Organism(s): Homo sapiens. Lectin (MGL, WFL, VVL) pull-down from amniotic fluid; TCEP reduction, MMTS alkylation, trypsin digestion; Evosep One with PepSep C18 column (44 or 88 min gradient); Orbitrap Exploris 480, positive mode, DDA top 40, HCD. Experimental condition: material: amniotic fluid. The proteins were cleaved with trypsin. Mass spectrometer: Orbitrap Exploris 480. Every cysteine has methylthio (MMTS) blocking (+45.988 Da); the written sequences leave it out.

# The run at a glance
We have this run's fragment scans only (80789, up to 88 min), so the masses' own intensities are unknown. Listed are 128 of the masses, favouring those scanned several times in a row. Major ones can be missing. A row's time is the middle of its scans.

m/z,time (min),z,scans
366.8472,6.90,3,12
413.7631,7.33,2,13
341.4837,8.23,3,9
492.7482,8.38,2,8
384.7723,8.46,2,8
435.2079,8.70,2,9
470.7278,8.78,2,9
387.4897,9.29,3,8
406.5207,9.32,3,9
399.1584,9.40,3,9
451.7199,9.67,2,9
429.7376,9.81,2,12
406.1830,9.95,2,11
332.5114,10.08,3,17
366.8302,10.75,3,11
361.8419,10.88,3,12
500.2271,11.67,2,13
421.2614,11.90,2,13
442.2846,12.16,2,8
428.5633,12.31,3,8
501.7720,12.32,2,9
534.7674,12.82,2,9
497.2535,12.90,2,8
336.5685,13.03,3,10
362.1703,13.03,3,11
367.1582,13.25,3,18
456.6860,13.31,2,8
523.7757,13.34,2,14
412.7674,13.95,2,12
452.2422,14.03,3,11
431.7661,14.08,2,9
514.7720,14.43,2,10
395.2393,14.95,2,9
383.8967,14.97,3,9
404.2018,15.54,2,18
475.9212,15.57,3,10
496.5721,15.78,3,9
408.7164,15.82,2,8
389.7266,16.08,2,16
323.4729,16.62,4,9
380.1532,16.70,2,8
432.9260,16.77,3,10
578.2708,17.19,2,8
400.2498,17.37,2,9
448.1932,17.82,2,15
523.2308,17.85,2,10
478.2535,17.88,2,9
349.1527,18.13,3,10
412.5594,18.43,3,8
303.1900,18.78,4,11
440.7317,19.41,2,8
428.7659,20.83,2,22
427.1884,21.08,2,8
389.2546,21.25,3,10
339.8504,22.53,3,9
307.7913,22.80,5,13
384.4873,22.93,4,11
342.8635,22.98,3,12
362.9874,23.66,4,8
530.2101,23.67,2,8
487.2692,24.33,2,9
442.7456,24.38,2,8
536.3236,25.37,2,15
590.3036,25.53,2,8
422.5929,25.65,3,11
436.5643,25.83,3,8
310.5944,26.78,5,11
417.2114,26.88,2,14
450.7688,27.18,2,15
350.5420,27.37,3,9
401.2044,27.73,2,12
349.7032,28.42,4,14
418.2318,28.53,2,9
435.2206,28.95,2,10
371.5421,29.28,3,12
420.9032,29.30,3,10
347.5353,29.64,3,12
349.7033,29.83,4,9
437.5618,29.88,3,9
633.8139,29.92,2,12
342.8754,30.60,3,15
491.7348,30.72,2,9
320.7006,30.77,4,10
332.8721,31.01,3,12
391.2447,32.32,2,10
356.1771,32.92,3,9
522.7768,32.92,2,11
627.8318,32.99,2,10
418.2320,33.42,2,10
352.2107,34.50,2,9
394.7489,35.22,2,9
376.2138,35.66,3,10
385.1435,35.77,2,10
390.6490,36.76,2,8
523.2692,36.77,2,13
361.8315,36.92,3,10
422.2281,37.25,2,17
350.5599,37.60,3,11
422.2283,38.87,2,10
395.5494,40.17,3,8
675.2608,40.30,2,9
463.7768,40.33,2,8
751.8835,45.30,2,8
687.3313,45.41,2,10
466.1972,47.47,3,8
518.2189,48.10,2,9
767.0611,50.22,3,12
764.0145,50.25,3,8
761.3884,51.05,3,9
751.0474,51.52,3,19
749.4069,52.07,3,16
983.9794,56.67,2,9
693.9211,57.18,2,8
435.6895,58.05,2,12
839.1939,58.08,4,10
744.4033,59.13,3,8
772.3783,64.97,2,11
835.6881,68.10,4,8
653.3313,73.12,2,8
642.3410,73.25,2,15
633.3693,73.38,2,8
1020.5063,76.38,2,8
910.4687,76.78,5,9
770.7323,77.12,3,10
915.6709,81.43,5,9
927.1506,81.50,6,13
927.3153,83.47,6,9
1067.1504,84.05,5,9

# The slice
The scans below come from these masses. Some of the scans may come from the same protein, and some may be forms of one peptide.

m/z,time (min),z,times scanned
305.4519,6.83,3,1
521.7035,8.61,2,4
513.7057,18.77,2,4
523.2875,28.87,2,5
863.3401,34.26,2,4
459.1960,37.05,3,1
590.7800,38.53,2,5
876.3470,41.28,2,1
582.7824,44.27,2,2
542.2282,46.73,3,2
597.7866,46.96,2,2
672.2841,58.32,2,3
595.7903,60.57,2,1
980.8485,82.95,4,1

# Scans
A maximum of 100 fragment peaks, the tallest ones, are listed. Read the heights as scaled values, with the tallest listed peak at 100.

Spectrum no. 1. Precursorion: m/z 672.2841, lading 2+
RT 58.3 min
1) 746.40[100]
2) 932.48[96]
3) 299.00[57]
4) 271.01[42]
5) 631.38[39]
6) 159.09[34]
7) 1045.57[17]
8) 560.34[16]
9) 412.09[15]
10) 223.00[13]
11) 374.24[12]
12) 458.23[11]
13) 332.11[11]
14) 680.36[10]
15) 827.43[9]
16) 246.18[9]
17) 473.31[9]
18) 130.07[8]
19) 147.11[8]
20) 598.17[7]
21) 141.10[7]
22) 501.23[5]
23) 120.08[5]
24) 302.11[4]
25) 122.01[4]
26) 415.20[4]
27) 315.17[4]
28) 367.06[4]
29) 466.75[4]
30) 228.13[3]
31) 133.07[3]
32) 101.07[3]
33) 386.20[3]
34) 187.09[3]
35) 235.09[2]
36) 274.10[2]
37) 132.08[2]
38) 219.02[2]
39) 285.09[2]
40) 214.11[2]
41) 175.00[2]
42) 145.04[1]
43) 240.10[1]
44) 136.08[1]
First choice: CCLWDASVQVK, 0.99
Assigned peaks: {"imm Q": 101.07, "a1": 122.01, "y1": 147.11, "imm W": 159.09, "internal-VQ": 228.13, "y2": 246.18, "a2": 271.01, "internal-DAS": 274.10, "b2": 299.00, "internal-WD": 302.11, "internal-SVQ": 315.17, "y3": 374.24, "internal-ASVQ": 386.20, "b3": 412.09, "internal-LWD": 415.20, "y8-NH3^2+": 458.23, "y8^2+": 466.75, "y4": 473.31, "y5": 560.34, "b4": 598.17, "y6": 631.38, "y7": 746.40, "y8": 932.48, "y9": 1045.57}

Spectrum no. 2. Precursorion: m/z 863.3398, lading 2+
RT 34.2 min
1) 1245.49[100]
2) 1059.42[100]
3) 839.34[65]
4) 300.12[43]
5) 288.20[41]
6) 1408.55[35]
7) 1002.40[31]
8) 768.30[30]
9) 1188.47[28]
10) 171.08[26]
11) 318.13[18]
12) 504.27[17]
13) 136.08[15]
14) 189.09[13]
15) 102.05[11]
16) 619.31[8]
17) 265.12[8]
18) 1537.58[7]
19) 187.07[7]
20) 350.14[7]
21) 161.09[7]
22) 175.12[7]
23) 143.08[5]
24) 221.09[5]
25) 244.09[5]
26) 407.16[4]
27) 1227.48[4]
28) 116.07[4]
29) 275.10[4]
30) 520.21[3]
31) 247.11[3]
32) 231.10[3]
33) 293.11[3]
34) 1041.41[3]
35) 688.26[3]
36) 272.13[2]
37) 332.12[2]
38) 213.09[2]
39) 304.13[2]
First choice: STEYGEGYACDTDLR, 0.99
Assigned peaks: {"imm E": 102.05, "imm Y": 136.08, "a2": 161.09, "b2-H2O": 171.08, "y1": 175.12, "internal-GE": 187.07, "b2": 189.09, "internal-TE-H2O": 213.09, "internal-YG": 221.09, "internal-TE": 231.10, "internal-GEG": 244.09, "internal-EY-CO": 265.12, "internal-EY-H2O": 275.10, "y2": 288.20, "internal-EY": 293.11, "b3-H2O": 300.12, "b3": 318.13, "internal-EYG-H2O": 332.12, "internal-EYG": 350.14, "internal-YGEG": 407.16, "y4": 504.27, "b5-H2O": 520.21, "y5": 619.31, "y6": 768.30, "y7": 839.34, "y8": 1002.40, "y9-H2O": 1041.41, "y9": 1059.42, "y10": 1188.47, "y11-H2O": 1227.48, "y11": 1245.49, "y12": 1408.55, "y13": 1537.58}

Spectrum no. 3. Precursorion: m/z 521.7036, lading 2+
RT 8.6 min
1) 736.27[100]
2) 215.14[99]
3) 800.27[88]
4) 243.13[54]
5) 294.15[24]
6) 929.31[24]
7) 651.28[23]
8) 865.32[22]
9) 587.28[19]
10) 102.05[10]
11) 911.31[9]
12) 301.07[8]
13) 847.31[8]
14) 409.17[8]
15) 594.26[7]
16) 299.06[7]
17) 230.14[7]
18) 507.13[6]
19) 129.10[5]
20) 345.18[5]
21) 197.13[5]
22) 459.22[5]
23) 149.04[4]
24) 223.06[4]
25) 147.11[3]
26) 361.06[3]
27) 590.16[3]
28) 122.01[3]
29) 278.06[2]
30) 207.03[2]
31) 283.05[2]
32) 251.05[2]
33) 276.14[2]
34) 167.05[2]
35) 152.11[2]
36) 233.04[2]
First choice: LECGANDM(+15.99)K, 0.99
Assigned peaks: {"imm E": 102.05, "y1-H2O": 129.10, "y1": 147.11, "internal-CG": 207.03, "a2": 215.14, "b2": 243.13, "y2-H2O": 276.14, "internal-CGA": 278.06, "y2": 294.15, "y3-CH4SO": 345.18, "y3": 409.17, "y4-CH4SO": 459.22, "y6-CH4SO": 587.28, "y5": 594.26, "y6": 651.28, "y7-CH4SO": 736.27, "y7": 800.27, "y8-CH4SO": 865.32, "y8-H2O": 911.31, "y8": 929.31}

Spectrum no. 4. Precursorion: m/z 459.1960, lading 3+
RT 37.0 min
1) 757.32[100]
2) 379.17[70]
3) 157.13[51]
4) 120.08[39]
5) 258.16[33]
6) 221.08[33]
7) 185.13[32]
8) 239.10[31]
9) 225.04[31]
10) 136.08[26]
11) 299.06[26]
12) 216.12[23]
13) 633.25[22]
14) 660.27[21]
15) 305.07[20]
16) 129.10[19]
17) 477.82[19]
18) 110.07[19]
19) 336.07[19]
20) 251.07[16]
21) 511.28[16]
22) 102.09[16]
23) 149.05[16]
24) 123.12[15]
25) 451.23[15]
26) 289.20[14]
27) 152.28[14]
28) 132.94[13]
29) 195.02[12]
First choice: ALVCADPCQAHR, 0.80
Assigned peaks: {"imm H": 110.07, "a2": 157.13, "b2": 185.13, "y6^2+": 379.17, "y4": 511.28, "y5": 660.27, "y6": 757.32}

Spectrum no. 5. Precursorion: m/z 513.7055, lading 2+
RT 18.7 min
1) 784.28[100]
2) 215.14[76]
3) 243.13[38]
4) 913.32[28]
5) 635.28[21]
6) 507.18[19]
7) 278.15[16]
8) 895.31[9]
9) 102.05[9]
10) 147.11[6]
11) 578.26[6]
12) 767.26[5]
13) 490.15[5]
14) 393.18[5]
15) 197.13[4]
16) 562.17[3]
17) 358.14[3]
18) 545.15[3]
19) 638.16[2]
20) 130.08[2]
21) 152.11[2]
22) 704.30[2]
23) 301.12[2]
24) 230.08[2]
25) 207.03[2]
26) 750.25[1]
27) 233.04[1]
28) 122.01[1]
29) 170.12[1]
Relative to scan 3, the neutral mass is about 16.00 Da lighter. The peaks in common include that scan's b2 and y1. Shifted by that mass: scan 3's y3 to 393.18, y5 to 578.26, y6 to 635.28, y7 to 784.28, y8 to 913.32.
First choice: LECGANDMK, 0.99
Assigned peaks: {"imm E": 102.05, "y1": 147.11, "internal-CG": 207.03, "a2": 215.14, "internal-ND": 230.08, "b2": 243.13, "internal-AND": 301.12, "internal-GAND": 358.14, "y3": 393.18, "y5": 578.26, "y6": 635.28, "y7-NH3": 767.26, "y7": 784.28, "y8-H2O": 895.31, "y8": 913.32}

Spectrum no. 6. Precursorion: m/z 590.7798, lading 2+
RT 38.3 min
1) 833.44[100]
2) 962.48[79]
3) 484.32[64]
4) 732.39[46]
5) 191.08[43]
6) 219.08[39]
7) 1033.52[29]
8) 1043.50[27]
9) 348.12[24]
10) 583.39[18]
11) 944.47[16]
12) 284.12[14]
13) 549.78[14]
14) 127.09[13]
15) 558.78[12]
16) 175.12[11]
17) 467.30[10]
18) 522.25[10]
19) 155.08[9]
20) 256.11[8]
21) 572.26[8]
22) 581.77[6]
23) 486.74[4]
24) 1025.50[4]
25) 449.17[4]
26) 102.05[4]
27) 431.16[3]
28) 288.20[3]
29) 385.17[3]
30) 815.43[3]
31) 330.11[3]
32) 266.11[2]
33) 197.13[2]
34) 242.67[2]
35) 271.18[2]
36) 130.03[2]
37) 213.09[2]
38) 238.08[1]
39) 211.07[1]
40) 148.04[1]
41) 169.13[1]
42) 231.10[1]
First choice: M(+15.99)AETCVPVLR, 0.99
Assigned peaks: {"imm E": 102.05, "b2-CH4SO": 155.08, "internal-VP-CO": 169.13, "y1": 175.12, "a2": 191.08, "internal-VP": 197.13, "internal-ET-H2O": 213.09, "b2": 219.08, "internal-ET": 231.10, "y2-NH3": 271.18, "b3-CH4SO": 284.12, "y2": 288.20, "b3-H2O": 330.11, "b3": 348.12, "b4-CH4SO": 385.17, "b4-H2O": 431.16, "b4": 449.17, "y4-NH3": 467.30, "y4": 484.32, "p-CH4SO^2+": 558.78, "p-H2O^2+": 581.77, "y5": 583.39, "y6": 732.39, "y7-H2O": 815.43, "y7": 833.44, "y8-H2O": 944.47, "y8": 962.48, "y9": 1033.52}

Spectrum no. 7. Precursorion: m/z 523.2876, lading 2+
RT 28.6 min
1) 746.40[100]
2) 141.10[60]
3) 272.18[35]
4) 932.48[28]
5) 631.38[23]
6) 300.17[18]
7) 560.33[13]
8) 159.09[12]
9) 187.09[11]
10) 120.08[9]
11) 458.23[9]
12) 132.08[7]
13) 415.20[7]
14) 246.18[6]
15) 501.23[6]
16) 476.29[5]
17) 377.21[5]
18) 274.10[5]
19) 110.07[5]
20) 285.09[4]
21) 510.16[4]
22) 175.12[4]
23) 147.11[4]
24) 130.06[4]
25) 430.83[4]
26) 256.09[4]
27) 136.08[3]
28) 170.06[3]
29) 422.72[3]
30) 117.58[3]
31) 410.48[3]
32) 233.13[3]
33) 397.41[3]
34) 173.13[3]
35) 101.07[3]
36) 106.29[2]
Relative to scan 1, the neutral mass is about 297.99 Da lighter. Recurring here: scan 1's y1, y2, y5, y6, y7 and y8. Shifted by that mass: that scan's b4 to 300.17 (b2 here).
First choice: LWDASVQVK, 0.99
Assigned peaks: {"imm Q": 101.07, "y1": 147.11, "imm W": 159.09, "y2": 246.18, "a2": 272.18, "b2": 300.17, "b3": 415.20, "y8-NH3^2+": 458.23, "y5": 560.33, "y6": 631.38, "y7": 746.40, "y8": 932.48}

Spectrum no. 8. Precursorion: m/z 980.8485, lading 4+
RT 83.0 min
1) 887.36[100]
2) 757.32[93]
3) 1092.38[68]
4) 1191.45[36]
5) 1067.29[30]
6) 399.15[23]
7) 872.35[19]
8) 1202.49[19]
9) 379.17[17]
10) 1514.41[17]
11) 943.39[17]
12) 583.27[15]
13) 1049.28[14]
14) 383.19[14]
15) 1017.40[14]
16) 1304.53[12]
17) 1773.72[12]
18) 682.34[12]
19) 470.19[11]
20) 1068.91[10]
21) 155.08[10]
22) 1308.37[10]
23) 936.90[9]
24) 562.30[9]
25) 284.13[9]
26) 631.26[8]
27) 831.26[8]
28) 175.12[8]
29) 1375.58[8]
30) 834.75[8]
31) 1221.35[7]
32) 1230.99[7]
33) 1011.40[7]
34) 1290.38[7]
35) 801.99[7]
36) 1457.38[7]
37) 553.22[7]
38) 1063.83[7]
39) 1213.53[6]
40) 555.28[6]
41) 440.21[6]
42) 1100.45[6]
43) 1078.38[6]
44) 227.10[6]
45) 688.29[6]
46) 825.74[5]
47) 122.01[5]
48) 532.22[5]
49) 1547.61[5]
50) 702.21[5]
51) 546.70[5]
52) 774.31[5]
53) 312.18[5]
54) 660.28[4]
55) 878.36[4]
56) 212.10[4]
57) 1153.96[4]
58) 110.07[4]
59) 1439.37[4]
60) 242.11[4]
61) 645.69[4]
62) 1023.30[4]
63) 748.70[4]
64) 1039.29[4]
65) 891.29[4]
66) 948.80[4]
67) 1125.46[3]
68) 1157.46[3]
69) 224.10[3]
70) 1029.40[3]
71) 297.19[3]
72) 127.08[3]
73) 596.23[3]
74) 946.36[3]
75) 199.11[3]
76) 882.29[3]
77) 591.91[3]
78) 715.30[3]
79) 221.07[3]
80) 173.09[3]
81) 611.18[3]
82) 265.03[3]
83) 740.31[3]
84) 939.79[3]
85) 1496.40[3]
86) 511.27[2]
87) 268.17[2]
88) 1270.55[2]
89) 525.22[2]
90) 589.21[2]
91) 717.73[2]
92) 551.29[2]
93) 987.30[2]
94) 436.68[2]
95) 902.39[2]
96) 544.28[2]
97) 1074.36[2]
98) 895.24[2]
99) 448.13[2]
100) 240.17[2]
First choice: GDGWHCECSPGSCGPGLDCVPEGDALVCADPCQAHR at M+3, 0.99
Assigned peaks: {"imm H": 110.07, "internal-PG": 155.08, "y1": 175.12, "internal-PE-CO": 199.11, "internal-GPG": 212.10, "internal-SPG-H2O": 224.10, "internal-PE": 227.10, "internal-SPG": 242.11, "internal-DC": 265.03, "internal-PGL": 268.17, "internal-PEG": 284.13, "y2": 312.18, "y6^2+": 379.17, "internal-PGLD": 383.19, "internal-PEGD": 399.15, "y7^2+": 436.68, "internal-PGSCG": 448.13, "internal-PEGDA": 470.19, "y4": 511.27, "a5": 525.22, "y9^2+": 546.70, "b5": 553.22, "internal-PEGDAL": 583.27, "y16^3+": 591.91, "y10^2+": 596.23, "b11^2+": 611.18, "internal-PGLDCV": 631.26, "b12-H2O^2+": 645.69, "y5": 660.28, "y12^2+": 688.29, "b6": 702.21, "b14-H2O^2+": 748.70, "y6": 757.32, "y14^2+": 774.31, "y22^3+": 801.99, "b16-H2O^2+": 825.74, "b7": 831.26, "b16^2+": 834.75, "y7": 872.35, "y16-H2O^2+": 878.36, "b17-H2O^2+": 882.29, "y16^2+": 887.36, "b17^2+": 891.29, "y17^2+": 936.90, "b18-H2O^2+": 939.79, "y8": 943.39, "b18^2+": 948.80, "y18^2+": 1011.40, "b19^2+": 1023.30, "a9": 1039.29, "b9-H2O": 1049.28, "b20-H2O^2+": 1063.83, "b9": 1067.29, "y19^2+": 1068.91, "y9": 1092.38, "y20^2+": 1125.46, "y21^2+": 1153.96, "y10": 1191.45, "y22^2+": 1202.49, "b11": 1221.35, "y23^2+": 1230.99, "b12-H2O": 1290.38, "y11": 1304.53, "y12": 1375.58, "b13-H2O": 1439.37, "b13": 1457.38, "b14-H2O": 1496.40, "b14": 1514.41, "y14": 1547.61, "y16": 1773.72}

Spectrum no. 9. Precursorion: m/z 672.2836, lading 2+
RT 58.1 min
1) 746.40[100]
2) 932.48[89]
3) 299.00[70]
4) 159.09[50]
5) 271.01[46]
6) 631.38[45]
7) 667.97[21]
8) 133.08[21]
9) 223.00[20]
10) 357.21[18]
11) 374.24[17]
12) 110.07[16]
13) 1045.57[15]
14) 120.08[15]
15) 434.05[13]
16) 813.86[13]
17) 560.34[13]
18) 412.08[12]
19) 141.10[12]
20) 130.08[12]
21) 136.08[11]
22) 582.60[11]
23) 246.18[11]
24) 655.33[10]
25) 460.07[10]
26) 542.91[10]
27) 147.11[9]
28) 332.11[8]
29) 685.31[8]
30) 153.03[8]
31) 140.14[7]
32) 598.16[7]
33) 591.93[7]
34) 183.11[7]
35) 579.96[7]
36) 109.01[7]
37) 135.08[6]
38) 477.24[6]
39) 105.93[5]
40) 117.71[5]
Same precursor as scan 1 and at about the same time. Shared peaks include that scan's y1, y2, y3, y5, y6, y7, y8 and y9.
First choice: CCLWDASVQVK, 0.99
Assigned peaks: {"y1": 147.11, "imm W": 159.09, "y2": 246.18, "a2": 271.01, "b2": 299.00, "y3-NH3": 357.21, "y3": 374.24, "b3": 412.08, "y5": 560.34, "b4": 598.16, "y6": 631.38, "y7": 746.40, "y8": 932.48, "y9": 1045.57}

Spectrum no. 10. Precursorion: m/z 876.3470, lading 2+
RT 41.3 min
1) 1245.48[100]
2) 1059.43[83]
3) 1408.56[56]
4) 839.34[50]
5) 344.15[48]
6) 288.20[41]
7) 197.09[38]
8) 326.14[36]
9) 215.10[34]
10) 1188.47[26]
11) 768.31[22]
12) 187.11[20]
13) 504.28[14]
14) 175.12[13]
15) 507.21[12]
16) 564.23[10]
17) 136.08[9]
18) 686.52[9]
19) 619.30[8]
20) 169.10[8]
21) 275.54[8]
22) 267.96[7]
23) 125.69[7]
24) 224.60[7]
Relative to scan 2, this peptide measures about 26.01 Da heavier. Recurring here: scan 2's y4, y5, y6, y7, y9, y10, y11 and y12. Moved by the same mass: that scan's b2 to 215.10, b3 to 344.15.
First choice: (+26.02)-STEYGEGYACDTDLR, 0.90
Assigned peaks: {"imm Y": 136.08, "y1": 175.12, "a2": 187.11, "b2-H2O": 197.09, "b2": 215.10, "y2": 288.20, "b3-H2O": 326.14, "b3": 344.15, "y4": 504.28, "b4": 507.21, "b5": 564.23, "y5": 619.30, "y6": 768.31, "y7": 839.34, "y9": 1059.43, "y10": 1188.47, "y11": 1245.48, "y12": 1408.56}

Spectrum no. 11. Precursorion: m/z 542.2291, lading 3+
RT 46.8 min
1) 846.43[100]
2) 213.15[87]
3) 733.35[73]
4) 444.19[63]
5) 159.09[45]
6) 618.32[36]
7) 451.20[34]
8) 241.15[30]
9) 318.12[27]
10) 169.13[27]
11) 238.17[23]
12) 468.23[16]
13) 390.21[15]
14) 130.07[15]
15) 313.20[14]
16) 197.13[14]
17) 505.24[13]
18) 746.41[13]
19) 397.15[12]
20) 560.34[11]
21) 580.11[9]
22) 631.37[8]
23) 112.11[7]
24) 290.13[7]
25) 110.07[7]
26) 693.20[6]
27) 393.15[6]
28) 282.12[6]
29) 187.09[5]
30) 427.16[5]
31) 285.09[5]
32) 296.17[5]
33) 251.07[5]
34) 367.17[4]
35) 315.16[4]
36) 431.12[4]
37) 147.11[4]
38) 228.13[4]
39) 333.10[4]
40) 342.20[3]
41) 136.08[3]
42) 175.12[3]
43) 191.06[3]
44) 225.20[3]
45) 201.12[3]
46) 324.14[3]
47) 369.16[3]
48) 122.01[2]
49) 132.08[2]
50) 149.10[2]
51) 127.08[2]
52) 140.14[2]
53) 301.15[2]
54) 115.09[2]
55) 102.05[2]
Against scan 1, this peptide measures about 281.11 Da heavier. The peaks in common include that scan's y1, y5, y6 and y7. Moved by the same mass: scan 1's b2 to 580.11 (b5 here), b3 to 693.20 (b6 here).
First choice: SGHCCLWDASVQVK, 0.90
Assigned peaks: {"imm H": 110.07, "y1": 147.11, "imm W": 159.09, "b3": 282.12, "b4": 431.12, "y5": 560.34, "b5": 580.11, "y6": 631.37, "b6": 693.20, "y7": 746.41}

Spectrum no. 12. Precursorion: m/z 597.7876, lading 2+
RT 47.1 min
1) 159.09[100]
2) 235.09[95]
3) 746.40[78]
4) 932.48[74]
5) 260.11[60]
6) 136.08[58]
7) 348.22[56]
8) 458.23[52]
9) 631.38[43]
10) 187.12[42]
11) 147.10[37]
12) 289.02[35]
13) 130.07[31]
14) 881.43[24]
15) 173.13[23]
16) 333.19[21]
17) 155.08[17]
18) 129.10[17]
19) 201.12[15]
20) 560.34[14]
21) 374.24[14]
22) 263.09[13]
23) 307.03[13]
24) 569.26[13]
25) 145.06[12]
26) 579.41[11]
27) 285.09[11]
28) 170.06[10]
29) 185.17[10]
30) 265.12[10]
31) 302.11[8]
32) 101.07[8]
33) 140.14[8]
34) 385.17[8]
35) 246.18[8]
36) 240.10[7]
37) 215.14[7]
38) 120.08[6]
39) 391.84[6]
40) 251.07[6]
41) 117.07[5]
Against scan 9, this peptide measures about 148.99 Da lighter. Recurring here: scan 9's y2, y3, y5, y6, y7 and y8. Moved by the same mass: that scan's b3 to 263.09 (b2 here).
First choice: CLWDASVQVK, 0.99
Assigned peaks: {"imm Q": 101.07, "y1-H2O": 129.10, "imm W": 159.09, "a2": 235.09, "y2": 246.18, "b2": 263.09, "internal-WD": 302.11, "y3": 374.24, "y8-NH3^2+": 458.23, "y5": 560.34, "y6": 631.38, "y7": 746.40, "y8": 932.48}

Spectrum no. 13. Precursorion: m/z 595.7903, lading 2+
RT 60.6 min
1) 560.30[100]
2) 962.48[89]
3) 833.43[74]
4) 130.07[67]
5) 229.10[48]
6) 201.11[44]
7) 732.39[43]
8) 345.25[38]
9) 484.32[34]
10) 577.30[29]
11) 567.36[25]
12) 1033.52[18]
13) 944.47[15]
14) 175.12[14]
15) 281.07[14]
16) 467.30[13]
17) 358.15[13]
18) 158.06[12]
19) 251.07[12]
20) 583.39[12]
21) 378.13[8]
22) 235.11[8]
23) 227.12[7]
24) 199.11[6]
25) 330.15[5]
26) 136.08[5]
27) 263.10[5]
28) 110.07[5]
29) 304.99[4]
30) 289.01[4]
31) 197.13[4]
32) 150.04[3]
Relative to scan 6, this peptide measures about 10.02 Da heavier. Shared peaks include that scan's y1, y4, y5, y6, y7, y8 and y9. Moved by the same mass: that scan's b2 to 229.10, b3 to 358.15.
First choice: (+26.02)-MAETCVPVLR, 0.85
Assigned peaks: {"a1": 130.07, "b1": 158.06, "y1": 175.12, "internal-VP": 197.13, "a2": 201.11, "b2": 229.10, "a3": 330.15, "b3": 358.15, "y4-NH3": 467.30, "y4": 484.32, "y5": 583.39, "y6": 732.39, "y7": 833.43, "y8-H2O": 944.47, "y8": 962.48, "y9": 1033.52}

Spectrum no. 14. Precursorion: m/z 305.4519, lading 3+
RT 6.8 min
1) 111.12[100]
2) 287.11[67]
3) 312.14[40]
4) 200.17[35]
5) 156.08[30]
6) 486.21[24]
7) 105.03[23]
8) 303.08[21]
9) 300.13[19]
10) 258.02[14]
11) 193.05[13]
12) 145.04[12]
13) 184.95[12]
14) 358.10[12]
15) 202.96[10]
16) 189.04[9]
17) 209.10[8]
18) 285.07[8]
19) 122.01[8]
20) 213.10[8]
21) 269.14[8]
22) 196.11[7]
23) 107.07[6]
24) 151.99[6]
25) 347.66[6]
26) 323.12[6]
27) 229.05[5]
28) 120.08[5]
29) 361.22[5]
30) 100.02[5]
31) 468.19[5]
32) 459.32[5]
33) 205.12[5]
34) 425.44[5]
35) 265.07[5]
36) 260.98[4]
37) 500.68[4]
First choice: ACAHWSGH, 0.99
Assigned peaks: {"y1": 156.08, "a2": 193.05, "y2": 213.10, "y3": 300.13, "y5^2+": 312.14, "y6^2+": 347.66, "internal-CAH": 358.10, "y4-H2O": 468.19, "y4": 486.21}

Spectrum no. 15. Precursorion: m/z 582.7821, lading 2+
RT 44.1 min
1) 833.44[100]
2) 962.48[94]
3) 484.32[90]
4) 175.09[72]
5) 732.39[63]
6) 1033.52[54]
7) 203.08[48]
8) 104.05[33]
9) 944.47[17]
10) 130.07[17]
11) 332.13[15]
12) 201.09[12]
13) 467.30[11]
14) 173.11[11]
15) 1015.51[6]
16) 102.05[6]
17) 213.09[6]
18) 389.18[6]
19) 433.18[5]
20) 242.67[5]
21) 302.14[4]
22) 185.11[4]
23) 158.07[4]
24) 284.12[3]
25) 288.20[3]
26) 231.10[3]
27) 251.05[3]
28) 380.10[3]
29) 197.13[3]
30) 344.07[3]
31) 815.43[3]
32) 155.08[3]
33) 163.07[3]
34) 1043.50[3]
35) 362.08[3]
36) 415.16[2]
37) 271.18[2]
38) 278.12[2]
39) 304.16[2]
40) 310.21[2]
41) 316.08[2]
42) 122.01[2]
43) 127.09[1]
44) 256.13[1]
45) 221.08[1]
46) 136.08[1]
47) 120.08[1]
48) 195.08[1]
Relative to scan 6, the neutral mass is about 16.00 Da lighter. Shared peaks include that scan's y2, y4, y6, y7, y8 and y9. Moved by the same mass: scan 6's b2 to 203.08, b3 to 332.13, b4 to 433.18.
First choice: MAETCVPVLR, 0.99
Assigned peaks: {"imm E": 102.05, "imm M": 104.05, "internal-VP": 197.13, "b2": 203.08, "internal-ET-H2O": 213.09, "internal-ET": 231.10, "internal-TC": 251.05, "y2-NH3": 271.18, "internal-AET-H2O": 284.12, "y2": 288.20, "internal-AET": 302.14, "internal-PVL": 310.21, "b3": 332.13, "internal-ETC-H2O": 362.08, "internal-ETC": 380.10, "b4": 433.18, "y4-NH3": 467.30, "y4": 484.32, "y6": 732.39, "y7-H2O": 815.43, "y7": 833.44, "y8-H2O": 944.47, "y8": 962.48, "y9-H2O": 1015.51, "y9": 1033.52}

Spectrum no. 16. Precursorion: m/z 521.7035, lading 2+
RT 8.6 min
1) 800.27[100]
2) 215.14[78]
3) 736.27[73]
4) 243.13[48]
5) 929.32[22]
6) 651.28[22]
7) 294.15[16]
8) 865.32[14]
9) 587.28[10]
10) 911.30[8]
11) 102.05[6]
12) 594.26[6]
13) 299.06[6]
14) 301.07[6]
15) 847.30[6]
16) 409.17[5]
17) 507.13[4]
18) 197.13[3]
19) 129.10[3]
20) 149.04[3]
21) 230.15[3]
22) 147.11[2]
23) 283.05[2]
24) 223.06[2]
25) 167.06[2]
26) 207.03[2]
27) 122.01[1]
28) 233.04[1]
The same precursor as scan 3 and at about the same time. The peaks in common include that scan's b2, y1, y2, y3, y5, y6, y7 and y8.
First choice: LECGANDM(+15.99)K, 0.99
Assigned peaks: {"imm E": 102.05, "y1": 147.11, "internal-CG": 207.03, "a2": 215.14, "y2-CH4SO": 230.15, "b2": 243.13, "y2": 294.15, "y3": 409.17, "y6-CH4SO": 587.28, "y5": 594.26, "y6": 651.28, "y7-CH4SO": 736.27, "y7": 800.27, "y8-CH4SO": 865.32, "y8-H2O": 911.30, "y8": 929.32}

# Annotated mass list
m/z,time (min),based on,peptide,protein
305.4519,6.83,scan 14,ACAHWSGH,UMOD
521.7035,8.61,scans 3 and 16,LECGANDM(+15.99)K,UMOD
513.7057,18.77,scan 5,LECGANDMK,UMOD
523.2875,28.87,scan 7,LWDASVQVK,UMOD
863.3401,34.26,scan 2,STEYGEGYACDTDLR,UMOD
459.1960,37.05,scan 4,ALVCADPCQAHR (uncertain),"UMOD, if the peptide is right"
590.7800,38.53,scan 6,M(+15.99)AETCVPVLR,UMOD
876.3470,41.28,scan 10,(+26.02)-STEYGEGYACDTDLR,UMOD
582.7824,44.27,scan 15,MAETCVPVLR,UMOD
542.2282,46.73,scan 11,SGHCCLWDASVQVK,UMOD
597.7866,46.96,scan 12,CLWDASVQVK,UMOD
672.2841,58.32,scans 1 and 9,CCLWDASVQVK,UMOD
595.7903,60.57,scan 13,(+26.02)-MAETCVPVLR,UMOD
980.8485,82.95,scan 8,GDGWHCECSPGSCGPGLDCVPEGDALVCADPCQAHR at M+3,UMOD

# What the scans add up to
- Scans 1, 2, 3, 5, 6, 7, 8, 9, 10, 11, 12, 13, 14, 15 and 16: 9 peptides of Uromodulin (UMOD, P07911). These scans cover residues 143-178, 186-200, 213-222, 247-265 and 333-341 of its 640 residues. Scan 4 may belong here too.